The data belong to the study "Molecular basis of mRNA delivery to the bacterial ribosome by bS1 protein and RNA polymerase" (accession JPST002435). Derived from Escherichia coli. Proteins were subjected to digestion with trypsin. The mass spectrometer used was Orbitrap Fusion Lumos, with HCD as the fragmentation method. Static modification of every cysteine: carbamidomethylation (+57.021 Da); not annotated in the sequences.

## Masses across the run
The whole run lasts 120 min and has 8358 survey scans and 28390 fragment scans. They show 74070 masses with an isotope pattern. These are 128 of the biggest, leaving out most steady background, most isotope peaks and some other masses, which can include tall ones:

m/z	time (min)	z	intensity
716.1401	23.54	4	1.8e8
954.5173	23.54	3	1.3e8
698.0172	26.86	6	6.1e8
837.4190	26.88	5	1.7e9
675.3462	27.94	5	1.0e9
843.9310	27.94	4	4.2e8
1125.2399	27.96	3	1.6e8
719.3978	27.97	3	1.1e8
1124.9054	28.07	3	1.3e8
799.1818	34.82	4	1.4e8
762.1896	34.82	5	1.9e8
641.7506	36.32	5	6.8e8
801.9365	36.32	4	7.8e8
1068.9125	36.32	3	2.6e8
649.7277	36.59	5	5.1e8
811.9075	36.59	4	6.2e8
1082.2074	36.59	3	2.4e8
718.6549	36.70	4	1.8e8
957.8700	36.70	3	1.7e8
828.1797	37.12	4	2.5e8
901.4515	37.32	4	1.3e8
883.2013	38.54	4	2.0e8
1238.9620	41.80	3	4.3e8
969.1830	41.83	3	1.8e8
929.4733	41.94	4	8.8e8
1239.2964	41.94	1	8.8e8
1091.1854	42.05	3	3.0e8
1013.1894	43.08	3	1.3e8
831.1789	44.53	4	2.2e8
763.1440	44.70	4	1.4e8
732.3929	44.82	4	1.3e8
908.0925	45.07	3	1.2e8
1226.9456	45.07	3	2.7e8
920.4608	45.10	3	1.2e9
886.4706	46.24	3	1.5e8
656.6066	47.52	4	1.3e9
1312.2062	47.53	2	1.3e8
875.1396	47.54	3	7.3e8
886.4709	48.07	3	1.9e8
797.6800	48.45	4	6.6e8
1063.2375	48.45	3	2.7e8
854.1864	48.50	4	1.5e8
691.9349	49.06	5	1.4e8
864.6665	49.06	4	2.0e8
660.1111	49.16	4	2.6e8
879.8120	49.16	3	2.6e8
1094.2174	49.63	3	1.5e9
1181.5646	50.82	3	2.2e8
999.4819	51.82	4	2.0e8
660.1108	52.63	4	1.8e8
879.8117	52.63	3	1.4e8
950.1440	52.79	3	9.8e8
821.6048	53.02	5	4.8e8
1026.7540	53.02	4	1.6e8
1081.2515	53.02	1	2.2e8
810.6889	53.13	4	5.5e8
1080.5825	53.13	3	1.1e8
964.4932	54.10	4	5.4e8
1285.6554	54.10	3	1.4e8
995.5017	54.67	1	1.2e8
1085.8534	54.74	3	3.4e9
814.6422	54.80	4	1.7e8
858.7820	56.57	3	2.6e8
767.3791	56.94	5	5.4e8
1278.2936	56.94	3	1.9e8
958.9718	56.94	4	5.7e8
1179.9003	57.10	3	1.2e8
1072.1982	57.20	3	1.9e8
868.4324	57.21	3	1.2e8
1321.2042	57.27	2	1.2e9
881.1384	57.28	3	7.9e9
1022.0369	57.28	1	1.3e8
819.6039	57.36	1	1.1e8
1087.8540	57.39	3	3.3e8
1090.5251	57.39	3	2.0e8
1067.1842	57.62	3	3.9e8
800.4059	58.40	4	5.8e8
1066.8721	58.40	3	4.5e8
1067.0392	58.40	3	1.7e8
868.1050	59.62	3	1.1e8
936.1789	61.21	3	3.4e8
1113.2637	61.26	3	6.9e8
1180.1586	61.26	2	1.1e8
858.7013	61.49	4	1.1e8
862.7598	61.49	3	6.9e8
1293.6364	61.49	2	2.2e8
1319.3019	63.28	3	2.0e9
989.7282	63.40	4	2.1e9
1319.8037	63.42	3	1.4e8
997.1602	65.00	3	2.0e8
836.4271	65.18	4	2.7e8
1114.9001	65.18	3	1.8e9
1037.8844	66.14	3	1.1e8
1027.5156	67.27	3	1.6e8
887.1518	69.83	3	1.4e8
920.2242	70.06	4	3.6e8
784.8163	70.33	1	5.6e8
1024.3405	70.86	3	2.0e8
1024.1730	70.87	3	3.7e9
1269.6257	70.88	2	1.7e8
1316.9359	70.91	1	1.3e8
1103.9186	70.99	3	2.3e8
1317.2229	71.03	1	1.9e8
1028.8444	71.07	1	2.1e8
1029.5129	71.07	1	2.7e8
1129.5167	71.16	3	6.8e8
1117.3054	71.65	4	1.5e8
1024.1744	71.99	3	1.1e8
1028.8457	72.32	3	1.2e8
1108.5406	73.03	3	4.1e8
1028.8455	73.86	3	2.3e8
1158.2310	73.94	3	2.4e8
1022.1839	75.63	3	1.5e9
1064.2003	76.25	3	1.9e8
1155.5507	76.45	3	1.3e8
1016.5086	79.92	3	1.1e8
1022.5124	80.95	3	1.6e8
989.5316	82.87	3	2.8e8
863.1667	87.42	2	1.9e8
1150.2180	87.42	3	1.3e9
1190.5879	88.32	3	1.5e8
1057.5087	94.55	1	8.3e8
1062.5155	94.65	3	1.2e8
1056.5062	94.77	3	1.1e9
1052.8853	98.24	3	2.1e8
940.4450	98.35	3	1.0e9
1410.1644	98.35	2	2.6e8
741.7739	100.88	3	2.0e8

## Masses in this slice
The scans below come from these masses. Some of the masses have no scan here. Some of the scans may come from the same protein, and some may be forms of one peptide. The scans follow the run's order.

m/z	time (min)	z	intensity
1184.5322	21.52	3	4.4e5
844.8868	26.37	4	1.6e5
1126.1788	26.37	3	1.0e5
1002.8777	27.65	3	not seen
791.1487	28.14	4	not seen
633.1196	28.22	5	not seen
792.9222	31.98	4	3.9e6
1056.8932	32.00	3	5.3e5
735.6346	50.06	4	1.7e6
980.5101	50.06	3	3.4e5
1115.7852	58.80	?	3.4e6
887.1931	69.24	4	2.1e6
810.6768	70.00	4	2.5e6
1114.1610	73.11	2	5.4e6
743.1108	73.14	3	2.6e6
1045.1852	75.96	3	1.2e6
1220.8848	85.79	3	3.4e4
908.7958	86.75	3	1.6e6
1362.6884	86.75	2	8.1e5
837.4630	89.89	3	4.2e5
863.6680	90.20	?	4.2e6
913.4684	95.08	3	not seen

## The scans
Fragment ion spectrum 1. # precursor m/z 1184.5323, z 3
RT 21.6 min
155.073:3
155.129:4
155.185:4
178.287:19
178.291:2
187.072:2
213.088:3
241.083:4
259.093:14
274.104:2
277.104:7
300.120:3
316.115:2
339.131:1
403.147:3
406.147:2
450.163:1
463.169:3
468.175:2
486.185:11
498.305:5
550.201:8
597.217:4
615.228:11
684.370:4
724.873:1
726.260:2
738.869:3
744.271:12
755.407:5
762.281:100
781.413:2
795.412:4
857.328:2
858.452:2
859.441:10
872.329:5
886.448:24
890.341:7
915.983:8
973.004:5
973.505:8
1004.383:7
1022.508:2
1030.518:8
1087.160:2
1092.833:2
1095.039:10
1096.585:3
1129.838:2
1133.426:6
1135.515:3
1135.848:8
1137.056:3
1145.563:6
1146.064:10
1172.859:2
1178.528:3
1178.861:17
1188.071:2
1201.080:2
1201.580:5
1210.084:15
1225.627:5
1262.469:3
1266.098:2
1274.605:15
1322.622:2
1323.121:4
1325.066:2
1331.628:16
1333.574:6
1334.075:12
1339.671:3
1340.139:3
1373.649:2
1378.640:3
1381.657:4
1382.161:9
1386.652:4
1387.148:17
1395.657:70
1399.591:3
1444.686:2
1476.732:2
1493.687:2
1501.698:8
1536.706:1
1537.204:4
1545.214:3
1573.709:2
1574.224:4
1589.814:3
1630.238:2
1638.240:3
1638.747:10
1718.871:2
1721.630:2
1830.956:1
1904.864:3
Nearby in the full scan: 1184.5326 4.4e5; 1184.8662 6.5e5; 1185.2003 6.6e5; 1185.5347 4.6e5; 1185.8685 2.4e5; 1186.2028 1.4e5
Fragment matches: internal-GE at 187.072, internal-PD at 213.088, y2-H2O at 259.093, internal-SGE at 274.104, y2 at 277.104, internal-PDS at 300.120, internal-GEE at 316.115, internal-SGEE at 403.147, y3 at 406.147, y4 at 463.169, internal-PDSGE at 486.185, b4 at 498.305, y5 at 550.201, internal-PDSGEE at 615.228, b6 at 684.370, b13^2 at 738.869, y7-H2O at 744.271, b7 at 755.407, y7 at 762.281, b14^2 at 795.412, a8 at 858.452, b15^2 at 859.441, y8-H2O at 872.329, b8 at 886.448, y8 at 890.341, b16^2 at 915.983, b17^2 at 973.004, b17^2 isotope at 973.505, y9 at 1004.383, b18^2 at 1030.518, b19^2 at 1095.039, b10 at 1096.585, y10 at 1133.426, b20-NH3^2 at 1137.056, b20^2 at 1145.563, b20^2 isotope at 1146.064, precursor-H2O^3 at 1178.528, precursor-NH3^3 at 1178.861, b21-H2O^2 at 1201.080, b21-NH3^2 at 1201.580, b21^2 at 1210.084, b11 at 1225.627, y11 at 1262.469, b22-NH3^2 at 1266.098, b22^2 at 1274.605, b23-NH3^2 at 1323.121, y23-NH3^2 at 1325.066, b23^2 at 1331.628, y23^2 at 1333.574, y23^2 isotope at 1334.075, b12 at 1339.671, b24-H2O^2 at 1386.652, b24-NH3^2 at 1387.148, b24^2 at 1395.657, b13 at 1476.732, b26^2 at 1501.698, b27-NH3^2 at 1536.706, b27-NH3^2 isotope at 1537.204, b27^2 at 1545.214, b14 at 1589.814, b29^2 at 1638.240, y15 at 1721.630, b16 at 1830.956
First choice: LIRDGEAMPIENHLQLNDETEENQPDSGEEE, 0.99
Source protein: Chromosome partition protein MukE (mukE, Q8XDG1)

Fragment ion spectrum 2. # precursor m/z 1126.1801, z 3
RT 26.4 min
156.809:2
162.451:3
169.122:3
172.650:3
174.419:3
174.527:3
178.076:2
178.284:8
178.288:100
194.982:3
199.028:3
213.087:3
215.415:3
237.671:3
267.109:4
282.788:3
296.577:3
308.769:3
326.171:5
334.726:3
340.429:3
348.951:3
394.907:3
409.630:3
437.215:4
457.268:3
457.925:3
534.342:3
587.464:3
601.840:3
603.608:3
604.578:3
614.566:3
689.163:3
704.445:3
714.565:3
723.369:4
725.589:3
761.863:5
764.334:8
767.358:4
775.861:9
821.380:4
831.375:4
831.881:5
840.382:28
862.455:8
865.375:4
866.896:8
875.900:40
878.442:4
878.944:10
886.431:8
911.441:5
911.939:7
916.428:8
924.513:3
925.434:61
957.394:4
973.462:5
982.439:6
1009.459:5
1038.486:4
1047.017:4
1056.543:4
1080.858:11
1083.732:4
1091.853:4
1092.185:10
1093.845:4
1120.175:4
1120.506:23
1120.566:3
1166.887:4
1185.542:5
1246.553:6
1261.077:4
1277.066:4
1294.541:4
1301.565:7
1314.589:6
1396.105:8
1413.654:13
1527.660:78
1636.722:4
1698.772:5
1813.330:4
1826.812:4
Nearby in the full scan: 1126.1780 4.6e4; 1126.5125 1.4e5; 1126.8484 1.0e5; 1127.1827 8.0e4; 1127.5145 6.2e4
Fragment matches: b2-H2O at 213.087, internal-EH at 267.109, b3-H2O at 326.171, internal-VHEA at 437.215, b4 at 457.268, b6 at 723.369, y13^2 at 764.334, b13^2 at 775.861, y7 at 821.380, b14-H2O^2 at 831.375, b14-H2O^2 isotope at 831.881, b14^2 at 840.382, b15-H2O^2 at 866.896, b15^2 at 875.900, b7 at 886.431, b16-H2O^2 at 916.428, b16^2 at 925.434, b8 at 973.462, y17^2 at 982.439, y9 at 1009.459, b18^2 at 1038.486, precursor-H2O^3 at 1120.175, precursor-NH3^3 at 1120.506, b10 at 1185.542, y11 at 1301.565, b11 at 1314.589, y24^2 at 1396.105, b12 at 1413.654, y13 at 1527.660, y16 at 1826.812
First choice: ETLLEHYSPDEVHEAVPEYETSWQDTSGK, 0.99
Source protein: Type I restriction enzyme EcoKI endonuclease subunit (hsdR, P08956)

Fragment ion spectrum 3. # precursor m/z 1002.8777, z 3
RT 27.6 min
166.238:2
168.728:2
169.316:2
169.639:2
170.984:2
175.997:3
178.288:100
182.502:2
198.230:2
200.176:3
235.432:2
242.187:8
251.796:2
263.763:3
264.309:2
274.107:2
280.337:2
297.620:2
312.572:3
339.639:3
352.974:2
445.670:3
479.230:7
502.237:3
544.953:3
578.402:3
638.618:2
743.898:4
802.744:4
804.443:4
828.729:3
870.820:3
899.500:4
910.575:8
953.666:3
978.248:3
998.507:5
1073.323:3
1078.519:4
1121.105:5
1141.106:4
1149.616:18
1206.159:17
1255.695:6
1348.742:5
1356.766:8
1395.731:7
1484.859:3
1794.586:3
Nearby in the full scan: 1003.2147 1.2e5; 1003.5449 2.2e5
Fragment matches: b4-H2O at 479.230, y25^3 at 899.500, y8 at 910.575, y20^2 at 1121.105, y21-NH3^2 at 1141.106, y21^2 at 1149.616, y22^2 at 1206.159, y23^2 at 1255.695, y25^2 at 1348.742, y12 at 1356.766, y13 at 1484.859
First choice: YFSVVIGGDDVQNKKPHPDPLLLVAER, 0.90
Source protein: Phosphoglycolate phosphatase (gph, P58422)

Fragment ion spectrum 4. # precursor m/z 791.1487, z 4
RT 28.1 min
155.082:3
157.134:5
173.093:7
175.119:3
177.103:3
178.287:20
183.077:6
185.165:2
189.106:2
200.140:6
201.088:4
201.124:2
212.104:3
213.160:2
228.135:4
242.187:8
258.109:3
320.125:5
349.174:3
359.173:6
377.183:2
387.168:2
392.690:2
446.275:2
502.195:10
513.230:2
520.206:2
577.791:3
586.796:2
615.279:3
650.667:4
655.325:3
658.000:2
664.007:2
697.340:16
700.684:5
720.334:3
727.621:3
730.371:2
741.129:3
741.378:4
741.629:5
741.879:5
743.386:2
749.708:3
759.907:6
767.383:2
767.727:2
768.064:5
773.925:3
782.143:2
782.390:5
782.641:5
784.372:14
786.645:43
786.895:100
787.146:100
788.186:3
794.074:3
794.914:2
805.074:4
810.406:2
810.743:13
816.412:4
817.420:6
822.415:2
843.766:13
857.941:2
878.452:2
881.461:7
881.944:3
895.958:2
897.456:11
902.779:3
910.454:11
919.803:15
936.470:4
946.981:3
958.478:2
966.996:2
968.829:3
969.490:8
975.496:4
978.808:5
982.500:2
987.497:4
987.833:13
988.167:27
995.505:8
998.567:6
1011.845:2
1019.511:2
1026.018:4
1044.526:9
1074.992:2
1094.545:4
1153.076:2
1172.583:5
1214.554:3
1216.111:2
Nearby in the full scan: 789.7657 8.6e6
Fragment matches: a2 at 173.093, y1 at 175.119, b2-H2O at 183.077, internal-LV-CO at 185.165, b2 at 201.088, internal-LS at 201.124, internal-LV at 213.160, b3 at 258.109, internal-GFD at 320.125, y6^2 at 349.174, b4-H2O at 387.168, y7^2 at 392.690, b5-H2O at 502.195, b5 at 520.206, y10-H2O^2 at 577.791, y10^2 at 586.796, b6-H2O at 615.279, y11^2 at 655.325, b18^3 at 664.007, y6 at 697.340, y26^4 at 741.129, y26^4 isotope at 741.378, y26^4 2nd isotope at 741.629, y26^4 3rd isotope at 741.879, y20^3 at 767.727, y20^3 isotope at 768.064, y7 at 784.372, precursor-H2O^4 at 786.645, precursor-NH3^4 at 786.895, precursor-NH3^4 isotope at 787.146, y21^3 at 810.743, b22^3 at 822.415, y22^3 at 843.766, y15^2 at 878.452, y23^3 at 881.461, y8 at 897.456, y24^3 at 919.803, y16^2 at 946.981, y25^3 at 968.829, y17^2 at 982.500, y26^3 at 987.833, y26^3 isotope at 988.167, b18^2 at 995.505, y18^2 at 1026.018, y9 at 1044.526, y19^2 at 1094.545, y10 at 1172.583
First choice: EAGFDLVELHSAHGYLLHQFLSPSSNHR, 0.99
Source protein: N-ethylmaleimide reductase (nemA, P77258)

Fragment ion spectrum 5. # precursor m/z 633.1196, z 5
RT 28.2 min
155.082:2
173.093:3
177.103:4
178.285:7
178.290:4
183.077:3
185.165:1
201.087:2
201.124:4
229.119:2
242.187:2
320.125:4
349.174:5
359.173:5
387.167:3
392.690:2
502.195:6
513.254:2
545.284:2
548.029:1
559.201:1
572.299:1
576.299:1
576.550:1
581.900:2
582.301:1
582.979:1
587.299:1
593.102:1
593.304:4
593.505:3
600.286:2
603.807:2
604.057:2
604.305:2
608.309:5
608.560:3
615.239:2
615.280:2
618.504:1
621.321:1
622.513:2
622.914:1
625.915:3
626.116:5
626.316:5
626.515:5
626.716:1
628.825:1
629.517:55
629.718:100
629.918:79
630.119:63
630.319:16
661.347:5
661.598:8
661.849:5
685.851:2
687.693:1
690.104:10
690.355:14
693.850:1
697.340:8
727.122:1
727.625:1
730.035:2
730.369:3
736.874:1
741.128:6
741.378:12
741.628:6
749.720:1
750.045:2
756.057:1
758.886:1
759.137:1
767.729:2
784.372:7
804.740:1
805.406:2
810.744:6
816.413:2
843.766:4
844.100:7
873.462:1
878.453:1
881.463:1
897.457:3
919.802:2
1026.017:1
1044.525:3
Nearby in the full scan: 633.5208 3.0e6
The same neutral mass as scan 4, in a different charge state and at about the same time. Recurring here: that scan's y9, y15^2, y18^2, y20^3, y21^3, y22^3, y23^3 and y24^3.
Fragment matches: a2 at 173.093, b2-H2O at 183.077, b2 at 201.087, internal-GFD at 320.125, y6^2 at 349.174, b4-H2O at 387.167, y7^2 at 392.690, b5-H2O at 502.195, y4 at 513.254, y26^5 at 593.102, y26^5 isotope at 593.304, y26^5 2nd isotope at 593.505, y5 at 600.286, b6-H2O at 615.280, precursor-H2O^5 at 629.517, precursor-NH3^5 at 629.718, precursor-NH3^5 isotope at 629.918, precursor-NH3^5 2nd isotope at 630.119, precursor-NH3^5 3rd isotope at 630.319, y6 at 697.340, y19^3 at 730.035, y19^3 isotope at 730.369, y20^3 at 767.729, y7 at 784.372, y21^3 at 810.744, y22^3 at 843.766, y22^3 isotope at 844.100, y15^2 at 878.453, y23^3 at 881.463, y8 at 897.457, y24^3 at 919.802, y18^2 at 1026.017, y9 at 1044.525
First choice: EAGFDLVELHSAHGYLLHQFLSPSSNHR, 0.99
Source protein: N-ethylmaleimide reductase (nemA, P77258)

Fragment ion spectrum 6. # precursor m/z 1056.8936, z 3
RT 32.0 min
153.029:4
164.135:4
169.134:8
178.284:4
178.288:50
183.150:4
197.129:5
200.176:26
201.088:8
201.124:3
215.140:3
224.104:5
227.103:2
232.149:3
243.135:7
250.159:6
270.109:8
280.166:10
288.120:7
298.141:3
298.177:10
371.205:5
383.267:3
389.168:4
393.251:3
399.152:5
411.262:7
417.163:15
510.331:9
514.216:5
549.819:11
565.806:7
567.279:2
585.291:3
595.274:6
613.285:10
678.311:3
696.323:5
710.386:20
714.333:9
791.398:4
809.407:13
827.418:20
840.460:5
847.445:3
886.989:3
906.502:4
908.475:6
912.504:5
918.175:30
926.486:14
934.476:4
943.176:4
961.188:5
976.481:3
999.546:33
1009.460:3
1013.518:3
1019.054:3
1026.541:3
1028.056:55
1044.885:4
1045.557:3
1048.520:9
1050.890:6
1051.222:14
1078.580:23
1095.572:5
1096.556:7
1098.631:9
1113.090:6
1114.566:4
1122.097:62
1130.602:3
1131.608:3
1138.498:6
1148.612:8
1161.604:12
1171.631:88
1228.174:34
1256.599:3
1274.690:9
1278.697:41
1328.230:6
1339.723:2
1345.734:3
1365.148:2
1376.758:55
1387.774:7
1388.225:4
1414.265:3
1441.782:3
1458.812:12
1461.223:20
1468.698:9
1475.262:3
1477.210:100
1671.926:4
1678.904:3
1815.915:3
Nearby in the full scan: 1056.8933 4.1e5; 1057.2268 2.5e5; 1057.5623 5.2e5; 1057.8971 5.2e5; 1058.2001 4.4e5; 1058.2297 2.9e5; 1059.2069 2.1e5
Fragment matches: internal-PV-CO at 169.134, internal-PV at 197.129, internal-AE at 201.088, internal-VT at 201.124, internal-TI at 215.140, internal-EP at 227.103, internal-EL at 243.135, b3-H2O at 270.109, internal-PVT-H2O at 280.166, b3 at 288.120, internal-AEP at 298.141, internal-PVT at 298.177, y3 at 371.205, a4 at 389.168, b4-H2O at 399.152, internal-PVTI at 411.262, b4 at 417.163, internal-PVTIV at 510.331, b5 at 514.216, a6 at 585.291, b6-H2O at 595.274, b6 at 613.285, b7-H2O at 696.323, y6 at 710.386, b7 at 714.333, b8-H2O at 809.407, b8 at 827.418, y7 at 847.445, y16^2 at 886.989, b9-H2O at 908.475, b9 at 926.486, y8 at 934.476, y27^3 at 961.188, y18^2 at 999.546, b10 at 1013.518, y19-H2O^2 at 1019.054, y19^2 at 1028.056, y9 at 1048.520, precursor-H2O^3 at 1050.890, precursor-NH3^3 at 1051.222, y20^2 at 1078.580, b11-H2O at 1096.556, y21-H2O^2 at 1113.090, b11 at 1114.566, y21^2 at 1122.097, y10 at 1161.604, y22^2 at 1171.631, y23^2 at 1228.174, y11 at 1274.690, y24^2 at 1278.697, y25^2 at 1328.230, y26^2 at 1376.758, y12 at 1387.774, y13-NH3 at 1441.782, y13 at 1458.812, y15 at 1671.926
First choice: ESAEPVTIVSTGPQTNVALLLNSHPELHSK, 0.99
Source protein: Pyrimidine-specific ribonucleoside hydrolase RihA (rihA, P41409)

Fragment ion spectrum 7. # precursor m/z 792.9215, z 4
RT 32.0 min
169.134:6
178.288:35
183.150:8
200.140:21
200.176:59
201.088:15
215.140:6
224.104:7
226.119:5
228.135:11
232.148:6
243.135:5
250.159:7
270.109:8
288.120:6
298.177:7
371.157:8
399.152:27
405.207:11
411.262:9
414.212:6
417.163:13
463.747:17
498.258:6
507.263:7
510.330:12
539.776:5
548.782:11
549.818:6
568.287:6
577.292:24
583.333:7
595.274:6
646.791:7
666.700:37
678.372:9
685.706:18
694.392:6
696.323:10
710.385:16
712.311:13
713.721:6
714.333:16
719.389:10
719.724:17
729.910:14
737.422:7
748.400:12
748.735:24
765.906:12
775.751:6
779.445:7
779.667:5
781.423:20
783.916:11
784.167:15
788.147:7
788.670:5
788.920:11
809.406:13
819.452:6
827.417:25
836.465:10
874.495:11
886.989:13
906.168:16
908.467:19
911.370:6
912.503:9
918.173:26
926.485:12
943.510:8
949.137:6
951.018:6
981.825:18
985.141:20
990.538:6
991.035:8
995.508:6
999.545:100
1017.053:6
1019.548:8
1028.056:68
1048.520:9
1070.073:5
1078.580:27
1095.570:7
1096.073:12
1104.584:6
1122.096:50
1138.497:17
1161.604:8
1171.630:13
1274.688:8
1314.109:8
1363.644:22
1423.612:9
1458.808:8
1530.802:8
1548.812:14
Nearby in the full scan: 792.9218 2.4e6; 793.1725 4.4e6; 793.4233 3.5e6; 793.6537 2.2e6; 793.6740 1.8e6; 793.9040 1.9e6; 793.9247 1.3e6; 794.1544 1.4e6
Same neutral mass as scan 6, in a different charge state and at about the same time. Recurring here: scan 6's y11, y13, y16^2, y18^2, y19^2, y20^2, y21^2 and y22^2.
Fragment matches: internal-LN-CO at 200.140, internal-AE at 201.088, internal-TI at 215.140, internal-PQ at 226.119, internal-LN at 228.135, internal-EL at 243.135, b3-H2O at 270.109, b3 at 288.120, internal-PVT at 298.177, b4-H2O at 399.152, internal-PVTI at 411.262, b4 at 417.163, internal-PVTIV at 510.330, b6-H2O at 595.274, y18^3 at 666.700, y19^3 at 685.706, y12^2 at 694.392, b7-H2O at 696.323, y6 at 710.385, b7 at 714.333, y20^3 at 719.389, y20^3 isotope at 719.724, y13^2 at 729.910, y21^3 at 748.400, y21^3 isotope at 748.735, y14^2 at 779.445, y22^3 at 781.423, precursor-NH3^4 at 788.670, precursor-NH3^4 isotope at 788.920, b8-H2O at 809.406, b8 at 827.417, y15^2 at 836.465, y16^2 at 886.989, b9-H2O at 908.467, y26^3 at 918.173, b9 at 926.485, y17^2 at 951.018, y18-H2O^2 at 990.538, y18-NH3^2 at 991.035, b10-H2O at 995.508, y18^2 at 999.545, y19-NH3^2 at 1019.548, y19^2 at 1028.056, y9 at 1048.520, y20-NH3^2 at 1070.073, y20^2 at 1078.580, y21^2 at 1122.096, y10 at 1161.604, y22^2 at 1171.630, y11 at 1274.688, y13 at 1458.808
First choice: ESAEPVTIVSTGPQTNVALLLNSHPELHSK, 0.99
Source protein: Pyrimidine-specific ribonucleoside hydrolase RihA (rihA, P41409)

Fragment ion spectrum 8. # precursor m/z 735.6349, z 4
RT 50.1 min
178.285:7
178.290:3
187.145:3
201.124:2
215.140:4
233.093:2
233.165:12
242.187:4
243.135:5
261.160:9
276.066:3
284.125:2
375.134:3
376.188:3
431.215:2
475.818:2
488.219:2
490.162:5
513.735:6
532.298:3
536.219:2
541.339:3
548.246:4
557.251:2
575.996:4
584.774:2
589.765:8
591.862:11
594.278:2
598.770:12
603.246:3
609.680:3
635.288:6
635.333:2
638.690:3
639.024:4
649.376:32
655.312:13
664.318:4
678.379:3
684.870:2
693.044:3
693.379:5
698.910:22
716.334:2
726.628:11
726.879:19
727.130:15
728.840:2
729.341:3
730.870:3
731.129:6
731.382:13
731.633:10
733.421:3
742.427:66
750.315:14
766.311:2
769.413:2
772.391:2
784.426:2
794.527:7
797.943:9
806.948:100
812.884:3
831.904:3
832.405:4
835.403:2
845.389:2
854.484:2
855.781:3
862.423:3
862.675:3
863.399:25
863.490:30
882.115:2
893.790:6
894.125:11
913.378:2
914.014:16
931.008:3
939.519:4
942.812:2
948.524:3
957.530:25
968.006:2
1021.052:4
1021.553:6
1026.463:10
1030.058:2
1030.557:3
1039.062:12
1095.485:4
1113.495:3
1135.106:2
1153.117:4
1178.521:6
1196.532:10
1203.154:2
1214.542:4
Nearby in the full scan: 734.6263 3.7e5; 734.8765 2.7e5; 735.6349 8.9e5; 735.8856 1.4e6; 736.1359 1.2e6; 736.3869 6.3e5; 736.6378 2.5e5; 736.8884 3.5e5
Fragment matches: internal-TL-CO at 187.145, internal-TL at 215.140, y6^3 at 233.165, internal-LE at 243.135, b2 at 261.160, internal-DC at 276.066, internal-DCV at 375.134, b3 at 376.188, internal-STLE at 431.215, y8^2 at 475.818, internal-CVDI at 488.219, internal-DCVD at 490.162, b4 at 536.219, y9^2 at 541.339, y15^3 at 575.996, y10^2 at 591.862, y16^3 at 609.680, b5 at 635.288, y17^3 at 638.690, y17^3 isotope at 639.024, y11^2 at 649.376, y18^3 at 693.044, y18^3 isotope at 693.379, y12^2 at 698.910, precursor-H2O^4 at 731.129, precursor-NH3^4 at 731.382, precursor-NH3^4 isotope at 731.633, y13-H2O^2 at 733.421, y13^2 at 742.427, b6 at 750.315, y7 at 794.527, y14-H2O^2 at 797.943, y14^2 at 806.948, a7 at 835.403, b7-H2O at 845.389, y15-H2O^2 at 854.484, b7 at 863.399, y15^2 at 863.490, y23^3 at 893.790, y23^3 isotope at 894.125, y16^2 at 914.014, y24^3 at 942.812, y17-H2O^2 at 948.524, y17^2 at 957.530, b8 at 1026.463, y18-H2O^2 at 1030.058, y18-NH3^2 at 1030.557, y18^2 at 1039.062, b9-H2O at 1095.485, b9 at 1113.495, y20^2 at 1153.117, b10-H2O at 1196.532, b10 at 1214.542
First choice: IFDCVDIYSTLESVDTMRPVVVRPK, 0.99
Source protein: Type I restriction enzyme EcoKI endonuclease subunit (hsdR, P08956)

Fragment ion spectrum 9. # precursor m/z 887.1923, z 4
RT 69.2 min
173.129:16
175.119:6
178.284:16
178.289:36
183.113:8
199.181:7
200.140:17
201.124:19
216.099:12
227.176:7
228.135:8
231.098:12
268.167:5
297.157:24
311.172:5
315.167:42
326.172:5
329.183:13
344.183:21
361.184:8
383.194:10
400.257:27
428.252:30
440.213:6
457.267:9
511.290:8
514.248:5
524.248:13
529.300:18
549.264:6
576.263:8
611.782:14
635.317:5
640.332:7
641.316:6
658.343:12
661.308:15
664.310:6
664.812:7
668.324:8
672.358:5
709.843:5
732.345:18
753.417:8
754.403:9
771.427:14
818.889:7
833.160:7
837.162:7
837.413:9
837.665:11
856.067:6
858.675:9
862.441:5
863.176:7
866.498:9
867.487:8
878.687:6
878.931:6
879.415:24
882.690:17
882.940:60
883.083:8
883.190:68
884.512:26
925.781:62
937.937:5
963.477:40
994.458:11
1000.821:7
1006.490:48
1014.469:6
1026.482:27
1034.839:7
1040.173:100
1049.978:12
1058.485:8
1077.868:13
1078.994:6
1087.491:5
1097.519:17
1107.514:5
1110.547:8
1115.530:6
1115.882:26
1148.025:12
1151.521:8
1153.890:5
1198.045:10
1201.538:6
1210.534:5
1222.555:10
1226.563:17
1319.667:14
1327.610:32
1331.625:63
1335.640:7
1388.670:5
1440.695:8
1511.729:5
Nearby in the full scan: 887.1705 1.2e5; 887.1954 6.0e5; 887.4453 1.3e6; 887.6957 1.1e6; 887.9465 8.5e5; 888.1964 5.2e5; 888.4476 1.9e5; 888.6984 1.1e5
Fragment matches: a2 at 173.129, y1 at 175.119, b2-H2O at 183.113, internal-LL-CO at 199.181, internal-NL-CO at 200.140, b2 at 201.124, internal-TN at 216.099, internal-LL at 227.176, internal-NL at 228.135, internal-TE at 231.098, internal-LPG at 268.167, b3-H2O at 297.157, internal-TNL-H2O at 311.172, b3 at 315.167, internal-LTE-H2O at 326.172, internal-TNL at 329.183, internal-LTE at 344.183, y3 at 361.184, a4 at 400.257, b4 at 428.252, y7^2 at 440.213, internal-LTEL at 457.267, b5-H2O at 511.290, y4 at 524.248, b5 at 529.300, y9^2 at 549.264, internal-PGITHE at 635.317, b6-H2O at 640.332, b6-NH3 at 641.316, b6 at 658.343, y5 at 661.308, y11^2 at 664.310, y11^2 isotope at 664.812, y6 at 732.345, b7-H2O at 753.417, b7-NH3 at 754.403, b7 at 771.427, y29^4 at 837.162, y29^4 isotope at 837.413, y29^4 2nd isotope at 837.665, b8-H2O at 866.498, b8-NH3 at 867.487, y7 at 879.415, precursor-H2O^4 at 882.690, precursor-NH3^4 at 882.940, precursor-NH3^4 isotope at 883.190, b8 at 884.512, y24^3 at 925.781, y25^3 at 963.477, y26^3 at 1006.490, y17^2 at 1014.469, y8 at 1026.482, y27^3 at 1040.173, y28^3 at 1077.868, y18^2 at 1078.994, y9 at 1097.519, y29^3 at 1115.882, y20^2 at 1198.045, y10 at 1226.563, y11 at 1327.610, y23^2 at 1331.625, y12 at 1440.695, y13 at 1511.729
First choice: VTNLTELLPGITHEQVCEAITEAFFAHYGER, 0.99
Source protein: Lipoate-protein ligase A (lplA, P32099)

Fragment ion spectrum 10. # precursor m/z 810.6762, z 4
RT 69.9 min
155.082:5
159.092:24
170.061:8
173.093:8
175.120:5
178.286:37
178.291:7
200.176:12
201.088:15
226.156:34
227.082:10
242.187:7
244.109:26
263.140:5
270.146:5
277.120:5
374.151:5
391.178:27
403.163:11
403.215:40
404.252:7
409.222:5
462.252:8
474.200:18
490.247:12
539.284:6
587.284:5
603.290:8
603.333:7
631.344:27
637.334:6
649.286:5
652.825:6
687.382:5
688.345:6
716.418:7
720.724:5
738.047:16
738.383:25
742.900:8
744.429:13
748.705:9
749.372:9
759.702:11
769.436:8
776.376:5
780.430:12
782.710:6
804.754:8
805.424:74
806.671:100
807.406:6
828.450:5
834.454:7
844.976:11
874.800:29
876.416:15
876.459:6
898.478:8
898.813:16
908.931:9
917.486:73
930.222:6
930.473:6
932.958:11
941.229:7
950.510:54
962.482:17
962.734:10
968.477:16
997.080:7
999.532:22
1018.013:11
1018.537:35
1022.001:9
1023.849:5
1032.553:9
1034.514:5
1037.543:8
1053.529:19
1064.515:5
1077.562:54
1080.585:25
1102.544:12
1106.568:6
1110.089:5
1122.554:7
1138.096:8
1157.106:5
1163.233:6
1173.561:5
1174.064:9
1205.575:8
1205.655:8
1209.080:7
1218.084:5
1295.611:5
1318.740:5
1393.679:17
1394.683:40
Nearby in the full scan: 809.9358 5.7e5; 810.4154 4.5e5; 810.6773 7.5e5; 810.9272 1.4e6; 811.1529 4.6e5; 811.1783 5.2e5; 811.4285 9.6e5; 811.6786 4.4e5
Fragment matches: Imm-W at 159.092, y1 at 175.120, b2 at 244.109, b3 at 391.178, a4 at 462.252, b4 at 490.247, y9^2 at 539.284, y10^2 at 603.333, y12^2 at 716.418, y18^3 at 720.724, y6 at 738.383, b14^2 at 776.376, y20^3 at 804.754, b8 at 828.450, y14^2 at 844.976, y22^3 at 874.800, y23^3 at 898.478, y23^3 isotope at 898.813, b24^3 at 917.486, y25^3 at 950.510, y26^3 at 999.532, b18^2 at 1018.013, y27^3 at 1018.537, y9 at 1077.562, y18^2 at 1080.585, y19^2 at 1138.096, y10 at 1205.655, y11 at 1318.740
First choice: WGFVGAPLHDPCTIAWLLKPELFTSVER, 0.99
Source protein: Pyrimidine-specific ribonucleoside hydrolase RihA (rihA, P41409)
Likely also present: EFAEATGIDSLAVAIGTAHGMYASAPALDFSR (4+), giving b2 at 277.120, y3 at 409.222, y5 at 637.334, b6 at 649.286, y7 at 805.424, y8 at 876.459, b12 at 1205.575

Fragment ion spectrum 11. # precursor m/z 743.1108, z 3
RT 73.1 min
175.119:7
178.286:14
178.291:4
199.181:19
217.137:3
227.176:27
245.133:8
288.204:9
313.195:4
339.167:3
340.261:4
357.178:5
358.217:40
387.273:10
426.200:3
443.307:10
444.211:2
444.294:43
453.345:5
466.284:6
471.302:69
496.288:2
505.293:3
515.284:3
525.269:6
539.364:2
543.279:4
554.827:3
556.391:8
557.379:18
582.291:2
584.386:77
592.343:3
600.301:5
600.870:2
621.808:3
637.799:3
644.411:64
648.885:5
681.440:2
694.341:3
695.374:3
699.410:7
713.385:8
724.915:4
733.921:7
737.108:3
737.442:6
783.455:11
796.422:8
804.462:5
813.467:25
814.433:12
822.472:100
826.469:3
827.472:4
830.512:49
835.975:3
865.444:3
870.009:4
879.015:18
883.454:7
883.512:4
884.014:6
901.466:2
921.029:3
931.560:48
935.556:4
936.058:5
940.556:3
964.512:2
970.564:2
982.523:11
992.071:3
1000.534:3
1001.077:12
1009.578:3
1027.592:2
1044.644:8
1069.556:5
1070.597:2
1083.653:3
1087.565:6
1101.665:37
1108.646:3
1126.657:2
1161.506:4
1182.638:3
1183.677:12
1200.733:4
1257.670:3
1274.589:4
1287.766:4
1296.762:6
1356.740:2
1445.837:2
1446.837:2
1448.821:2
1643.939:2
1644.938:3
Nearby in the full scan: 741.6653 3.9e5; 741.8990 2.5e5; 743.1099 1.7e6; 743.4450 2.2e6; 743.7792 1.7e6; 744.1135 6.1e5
Fragment matches: y1 at 175.119, a2 at 199.181, internal-IM-CO at 217.137, b2 at 227.176, internal-IM at 245.133, y2 at 288.204, internal-PTGT at 357.178, b3 at 358.217, y3 at 387.273, a4 at 443.307, internal-PTGTS at 444.211, y4 at 444.294, y9^2 at 466.284, b4 at 471.302, internal-PTGTSV at 543.279, a5 at 556.391, y5 at 557.379, b5 at 584.386, y12^2 at 600.870, y6 at 644.411, b6 at 681.440, precursor-H2O^3 at 737.108, precursor-NH3^3 at 737.442, y17^2 at 822.472, y8 at 830.512, y18-H2O^2 at 870.009, y18^2 at 879.015, y9 at 931.560, y19^2 at 935.556, y19^2 isotope at 936.058, b9 at 940.556, y20-H2O^2 at 992.071, y20^2 at 1001.077, b10-H2O at 1009.578, b10 at 1027.592, y10 at 1044.644, y11-H2O at 1083.653, y11 at 1101.665, b11-H2O at 1108.646, b11 at 1126.657, b12 at 1183.677, y12 at 1200.733, y13 at 1287.766, b13 at 1296.762, y15 at 1445.837, y15 isotope at 1446.837, y17 at 1643.939, y17 isotope at 1644.938
First choice: IIMLIPTGTSVGLTSVSLGVIR, 0.99
Source protein: Phosphate acetyltransferase (pta, P0A9M8)

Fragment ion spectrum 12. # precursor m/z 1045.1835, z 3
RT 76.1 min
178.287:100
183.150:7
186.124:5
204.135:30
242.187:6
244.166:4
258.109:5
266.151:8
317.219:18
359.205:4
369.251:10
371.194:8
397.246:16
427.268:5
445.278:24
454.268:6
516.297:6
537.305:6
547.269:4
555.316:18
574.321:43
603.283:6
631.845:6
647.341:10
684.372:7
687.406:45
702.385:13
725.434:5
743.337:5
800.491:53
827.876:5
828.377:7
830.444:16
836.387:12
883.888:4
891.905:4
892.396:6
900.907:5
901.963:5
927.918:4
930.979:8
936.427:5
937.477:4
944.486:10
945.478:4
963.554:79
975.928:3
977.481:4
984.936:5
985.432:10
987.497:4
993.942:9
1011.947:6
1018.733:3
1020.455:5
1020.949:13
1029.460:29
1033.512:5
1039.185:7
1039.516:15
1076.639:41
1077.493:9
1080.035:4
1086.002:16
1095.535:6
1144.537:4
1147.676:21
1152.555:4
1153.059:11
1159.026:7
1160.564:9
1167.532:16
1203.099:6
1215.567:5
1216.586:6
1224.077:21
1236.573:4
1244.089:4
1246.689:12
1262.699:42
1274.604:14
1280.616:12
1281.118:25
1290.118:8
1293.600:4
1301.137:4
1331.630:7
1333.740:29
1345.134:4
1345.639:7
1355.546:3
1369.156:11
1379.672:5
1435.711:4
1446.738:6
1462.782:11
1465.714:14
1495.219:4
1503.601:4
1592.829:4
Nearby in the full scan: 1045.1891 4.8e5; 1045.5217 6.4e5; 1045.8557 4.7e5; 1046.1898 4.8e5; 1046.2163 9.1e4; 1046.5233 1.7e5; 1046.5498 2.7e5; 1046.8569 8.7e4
Fragment matches: y2-H2O at 186.124, y2 at 204.135, internal-EQ at 258.109, b3-H2O at 266.151, y3 at 317.219, a4 at 369.251, internal-IEQ at 371.194, b4 at 397.246, y4-H2O at 427.268, y4 at 445.278, b5 at 454.268, b6-H2O at 537.305, b6 at 555.316, y5 at 574.321, b7-H2O at 684.372, y6 at 687.406, b7 at 702.385, y7 at 800.491, b8 at 830.444, y16^2 at 901.963, b9 at 944.486, y8 at 963.554, y18^2 at 987.497, precursor-H2O^3 at 1039.185, precursor-NH3^3 at 1039.516, y9 at 1076.639, y20^2 at 1095.535, y10 at 1147.676, y21^2 at 1152.555, y21^2 isotope at 1153.059, b11 at 1160.564, y22^2 at 1216.586, y11 at 1262.699, b12 at 1274.604, y23-H2O^2 at 1281.118, y23^2 at 1290.118, b13 at 1331.630, y12 at 1333.740, y25^2 at 1369.156, y13 at 1462.782, y27-NH3^2 at 1465.714
First choice: VSPIGTFQNTDNGPNEEADALYLIEQLGK, 0.99
Source protein: N-ethylmaleimide reductase (nemA, P77258)

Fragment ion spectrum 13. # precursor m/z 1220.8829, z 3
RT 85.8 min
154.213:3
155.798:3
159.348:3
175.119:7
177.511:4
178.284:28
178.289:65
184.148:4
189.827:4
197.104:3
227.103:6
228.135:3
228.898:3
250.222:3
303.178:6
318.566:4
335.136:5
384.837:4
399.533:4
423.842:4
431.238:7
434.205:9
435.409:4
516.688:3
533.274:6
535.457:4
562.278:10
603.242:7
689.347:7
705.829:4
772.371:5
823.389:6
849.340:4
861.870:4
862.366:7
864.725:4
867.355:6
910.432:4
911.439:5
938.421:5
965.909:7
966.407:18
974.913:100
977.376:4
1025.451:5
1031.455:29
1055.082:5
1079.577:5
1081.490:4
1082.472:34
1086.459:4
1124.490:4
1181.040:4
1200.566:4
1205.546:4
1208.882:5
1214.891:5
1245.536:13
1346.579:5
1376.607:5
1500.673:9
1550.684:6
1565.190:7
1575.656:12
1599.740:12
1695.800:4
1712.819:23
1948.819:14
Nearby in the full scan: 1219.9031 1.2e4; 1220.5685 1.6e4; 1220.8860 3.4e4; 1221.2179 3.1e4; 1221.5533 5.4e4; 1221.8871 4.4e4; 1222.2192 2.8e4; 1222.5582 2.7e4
Fragment matches: y1 at 175.119, internal-PE at 227.103, y2 at 303.178, b3 at 335.136, y3 at 431.238, b4 at 434.205, b5 at 533.274, y4 at 562.278, internal-PEFGGD at 603.242, y6 at 823.389, y15^2 at 861.870, y15^2 isotope at 862.366, b8 at 910.432, y7 at 938.421, y17-H2O^2 at 965.909, y17-NH3^2 at 966.407, y17^2 at 974.913, y8 at 1025.451, y18^2 at 1031.455, b10-NH3 at 1081.490, y9 at 1082.472, precursor-H2O^3 at 1214.891, y10 at 1245.536, y11 at 1346.579, b13 at 1500.673, y14 at 1575.656, b14 at 1599.740, b15-NH3 at 1695.800, b15 at 1712.819, y17 at 1948.819
First choice: NYGVVYDVTSWTDVLPEFGGDTYGSDNFMQQR, 0.99
Source protein: Outer membrane porin C (ompC, Q8XE41)

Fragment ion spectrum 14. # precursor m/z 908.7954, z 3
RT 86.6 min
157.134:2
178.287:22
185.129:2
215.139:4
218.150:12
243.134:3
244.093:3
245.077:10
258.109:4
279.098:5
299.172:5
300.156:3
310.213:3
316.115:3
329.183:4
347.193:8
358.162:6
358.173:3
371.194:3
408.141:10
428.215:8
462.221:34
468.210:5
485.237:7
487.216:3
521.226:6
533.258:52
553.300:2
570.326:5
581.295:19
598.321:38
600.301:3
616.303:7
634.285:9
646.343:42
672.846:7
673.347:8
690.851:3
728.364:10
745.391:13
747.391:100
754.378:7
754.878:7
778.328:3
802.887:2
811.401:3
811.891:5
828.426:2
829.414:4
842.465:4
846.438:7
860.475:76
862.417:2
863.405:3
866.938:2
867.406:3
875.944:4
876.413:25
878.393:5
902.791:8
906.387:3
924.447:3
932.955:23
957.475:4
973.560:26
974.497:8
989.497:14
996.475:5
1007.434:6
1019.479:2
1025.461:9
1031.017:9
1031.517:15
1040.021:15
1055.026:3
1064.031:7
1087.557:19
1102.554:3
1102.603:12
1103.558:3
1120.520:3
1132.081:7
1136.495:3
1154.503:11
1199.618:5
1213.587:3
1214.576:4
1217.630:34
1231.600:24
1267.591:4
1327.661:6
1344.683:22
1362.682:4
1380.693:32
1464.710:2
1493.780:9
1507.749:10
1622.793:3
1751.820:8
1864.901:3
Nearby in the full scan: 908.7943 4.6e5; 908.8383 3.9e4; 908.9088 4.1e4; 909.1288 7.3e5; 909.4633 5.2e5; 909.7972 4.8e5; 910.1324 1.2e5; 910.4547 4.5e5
Fragment matches: a2 at 157.134, b2 at 185.129, internal-LT at 215.139, y2 at 218.150, internal-EL at 243.134, internal-NE at 244.093, internal-DE at 245.077, internal-QE at 258.109, internal-YD at 279.098, b3 at 299.172, internal-EGI at 300.156, internal-ADE at 316.115, y3-H2O at 329.183, y3 at 347.193, internal-DEL at 358.162, internal-TQQ at 358.173, internal-QEL at 371.194, internal-YDE at 408.141, b4 at 428.215, y4 at 462.221, b5-NH3 at 468.210, b5 at 485.237, internal-TQQE at 487.216, internal-ELYD at 521.226, y5 at 533.258, a6 at 570.326, b6-NH3 at 581.295, b6 at 598.321, y6 at 646.343, y12^2 at 690.851, b7-NH3 at 728.364, b7 at 745.391, y7 at 747.391, b8-H2O at 828.426, b8-NH3 at 829.414, y8-H2O at 842.465, b8 at 846.438, y8 at 860.475, y15-H2O^2 at 866.938, y15^2 at 875.944, precursor-H2O^3 at 902.791, b9-NH3 at 957.475, y9 at 973.560, b9 at 974.497, y18-H2O^2 at 1055.026, y18^2 at 1064.031, b10 at 1102.554, y10 at 1102.603, b10 isotope at 1103.558, y11-H2O at 1199.618, b11-NH3 at 1214.576, y11 at 1217.630, b11 at 1231.600, b12-NH3 at 1327.661, b12 at 1344.683, y12-H2O at 1362.682, y12 at 1380.693, y13 at 1493.780, b13 at 1507.749, b15 at 1751.820, b16 at 1864.901
First choice: LANEGIFTQQELYDELLTLADEAK, 0.99
Source protein: Chromosome partition protein MukE (mukE, Q8XDG1)

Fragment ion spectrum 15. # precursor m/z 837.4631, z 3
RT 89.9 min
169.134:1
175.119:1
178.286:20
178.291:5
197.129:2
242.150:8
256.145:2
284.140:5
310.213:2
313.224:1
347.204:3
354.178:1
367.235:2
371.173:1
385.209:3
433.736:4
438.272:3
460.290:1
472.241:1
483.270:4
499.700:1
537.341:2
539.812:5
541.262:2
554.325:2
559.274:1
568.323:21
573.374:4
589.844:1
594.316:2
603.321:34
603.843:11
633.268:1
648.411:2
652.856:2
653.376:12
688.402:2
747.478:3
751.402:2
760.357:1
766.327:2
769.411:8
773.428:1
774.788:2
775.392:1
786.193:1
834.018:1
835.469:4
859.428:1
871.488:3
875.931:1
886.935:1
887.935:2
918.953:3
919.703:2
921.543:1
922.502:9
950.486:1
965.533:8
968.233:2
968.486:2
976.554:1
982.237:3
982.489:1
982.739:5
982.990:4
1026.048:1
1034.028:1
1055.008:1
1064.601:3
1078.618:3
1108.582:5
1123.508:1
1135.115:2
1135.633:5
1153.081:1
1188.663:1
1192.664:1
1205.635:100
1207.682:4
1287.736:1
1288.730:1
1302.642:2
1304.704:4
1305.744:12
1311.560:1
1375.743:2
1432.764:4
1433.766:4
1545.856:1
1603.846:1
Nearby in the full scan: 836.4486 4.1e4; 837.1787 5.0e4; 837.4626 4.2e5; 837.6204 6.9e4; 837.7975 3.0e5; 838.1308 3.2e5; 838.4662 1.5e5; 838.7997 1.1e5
Fragment matches: internal-PV-CO at 169.134, y1 at 175.119, internal-PV at 197.129, b2 at 242.150, internal-PW-CO at 256.145, internal-PW at 284.140, internal-LPV at 310.213, y3 at 347.204, internal-PVLG at 367.235, internal-PWS at 371.173, b3 at 385.209, internal-PVLGA at 438.272, y4 at 460.290, b4 at 472.241, internal-PVLGAV at 537.341, b5-H2O at 541.262, b5 at 559.274, y5 at 573.374, y10-H2O^2 at 594.316, y10^2 at 603.321, internal-PWSFD at 633.268, y11^2 at 652.856, y6 at 688.402, b7-H2O at 751.402, b7 at 769.411, y14^2 at 773.428, y7 at 835.469, y16^2 at 871.488, y8 at 922.502, b9 at 965.533, y18^2 at 976.554, b10 at 1078.618, y9 at 1108.582, y21^2 at 1135.115, b11 at 1135.633, b12-H2O at 1188.663, y10 at 1205.635, b13-H2O at 1287.736, b13-NH3 at 1288.730, y11 at 1304.704, b13 at 1305.744, y12 at 1375.743, y13 at 1432.764, y13 isotope at 1433.766, y14 at 1545.856
First choice: LQE[Methyl]SSPLPVLGAVPWSFDLIATR, 0.90
Source protein: Phosphate acetyltransferase (pta, P0A9M8)

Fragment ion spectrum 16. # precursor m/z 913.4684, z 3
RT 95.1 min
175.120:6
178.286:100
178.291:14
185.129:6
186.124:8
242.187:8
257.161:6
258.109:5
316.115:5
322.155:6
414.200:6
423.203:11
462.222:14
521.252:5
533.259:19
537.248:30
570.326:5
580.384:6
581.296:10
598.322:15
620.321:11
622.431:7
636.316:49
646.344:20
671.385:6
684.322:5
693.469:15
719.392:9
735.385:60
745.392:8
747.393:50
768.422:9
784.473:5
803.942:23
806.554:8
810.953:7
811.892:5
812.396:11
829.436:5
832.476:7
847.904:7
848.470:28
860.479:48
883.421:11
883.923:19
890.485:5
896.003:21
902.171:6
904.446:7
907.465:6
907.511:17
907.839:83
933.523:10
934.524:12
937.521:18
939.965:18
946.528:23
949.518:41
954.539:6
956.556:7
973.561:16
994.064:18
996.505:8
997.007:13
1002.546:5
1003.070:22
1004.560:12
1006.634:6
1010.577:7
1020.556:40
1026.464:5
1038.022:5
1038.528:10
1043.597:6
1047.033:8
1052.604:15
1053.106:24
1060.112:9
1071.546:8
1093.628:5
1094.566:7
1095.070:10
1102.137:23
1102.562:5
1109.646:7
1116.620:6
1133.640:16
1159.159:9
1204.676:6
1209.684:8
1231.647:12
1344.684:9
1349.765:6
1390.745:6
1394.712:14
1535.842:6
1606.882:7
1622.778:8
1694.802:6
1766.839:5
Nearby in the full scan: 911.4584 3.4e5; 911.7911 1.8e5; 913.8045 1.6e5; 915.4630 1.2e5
Against scan 14, this peptide measures about 14.02 Da heavier. Shared peaks include scan 14's b10, b12, y4, y5, y6, y7, y8 and y9. Shifted by that mass: that scan's y10 to 1116.620, y11 to 1231.647, y12 to 1394.712.
Fragment matches: b2 at 185.129, y4 at 462.222, y5 at 533.259, a6 at 570.326, b6-NH3 at 581.296, b6 at 598.322, y6 at 646.344, b7 at 745.392, y7 at 747.393, y8 at 860.479, precursor-H2O^3 at 907.465, y9 at 973.561, b10 at 1102.562, y10 at 1116.620, y11 at 1231.647, b12 at 1344.684, y12 at 1394.712, b14 at 1622.778
First choice: LANEGIFTQQELYDE[Methyl]LLTLADEAK, 0.90
Source protein: Chromosome partition protein MukE (mukE, Q8XDG1)

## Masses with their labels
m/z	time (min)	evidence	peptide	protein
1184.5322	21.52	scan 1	LIRDGEAMPIENHLQLNDETEENQPDSGEEE	mukE
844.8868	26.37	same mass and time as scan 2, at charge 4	ETLLEHYSPDEVHEAVPEYETSWQDTSGK	hsdR
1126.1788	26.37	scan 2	ETLLEHYSPDEVHEAVPEYETSWQDTSGK	hsdR
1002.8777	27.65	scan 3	YFSVVIGGDDVQNKKPHPDPLLLVAER	gph
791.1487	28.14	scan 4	EAGFDLVELHSAHGYLLHQFLSPSSNHR	nemA
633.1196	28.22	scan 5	EAGFDLVELHSAHGYLLHQFLSPSSNHR	nemA
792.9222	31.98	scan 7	ESAEPVTIVSTGPQTNVALLLNSHPELHSK	rihA
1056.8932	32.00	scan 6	ESAEPVTIVSTGPQTNVALLLNSHPELHSK	rihA
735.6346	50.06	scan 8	IFDCVDIYSTLESVDTMRPVVVRPK	hsdR
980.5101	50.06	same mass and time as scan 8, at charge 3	IFDCVDIYSTLESVDTMRPVVVRPK	hsdR
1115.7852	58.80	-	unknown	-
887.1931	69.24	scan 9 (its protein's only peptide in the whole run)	VTNLTELLPGITHEQVCEAITEAFFAHYGER	lplA (rests on one peptide)
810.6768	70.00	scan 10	WGFVGAPLHDPCTIAWLLKPELFTSVER	rihA
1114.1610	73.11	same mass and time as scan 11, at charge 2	IIMLIPTGTSVGLTSVSLGVIR	pta
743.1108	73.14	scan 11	IIMLIPTGTSVGLTSVSLGVIR	pta
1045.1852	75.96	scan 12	VSPIGTFQNTDNGPNEEADALYLIEQLGK	nemA
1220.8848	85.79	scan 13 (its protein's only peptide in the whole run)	NYGVVYDVTSWTDVLPEFGGDTYGSDNFMQQR	ompC (rests on one peptide)
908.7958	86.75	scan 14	LANEGIFTQQELYDELLTLADEAK	mukE
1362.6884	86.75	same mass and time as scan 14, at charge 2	LANEGIFTQQELYDELLTLADEAK	mukE
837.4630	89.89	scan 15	LQE[Methyl]SSPLPVLGAVPWSFDLIATR	pta
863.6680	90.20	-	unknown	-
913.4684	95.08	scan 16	LANEGIFTQQELYDE[Methyl]LLTLADEAK	mukE

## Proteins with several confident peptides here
- Scans 1, 14 and 16: 2 peptides of Chromosome partition protein MukE (mukE, Q8XDG1). These scans cover residues 100-123 and 195-225 of its 225 residues.
- Scans 2 and 8: 2 peptides of Type I restriction enzyme EcoKI endonuclease subunit (hsdR, P08956). These scans cover residues 341-369 and 841-865 of its 1170 residues.
- Scans 4, 5 and 12: 2 peptides of N-ethylmaleimide reductase (nemA, P77258). These scans cover residues 173-200 and 235-263 of its 365 residues.
- Scans 6, 7 and 10: 2 peptides of Pyrimidine-specific ribonucleoside hydrolase RihA (rihA, P41409). These scans cover residues 114-143 and 232-259 of its 311 residues.
- Scans 11 and 15: 2 peptides of Phosphate acetyltransferase (pta, P0A9M8). These scans cover residues 4-25 and 209-231 of its 714 residues.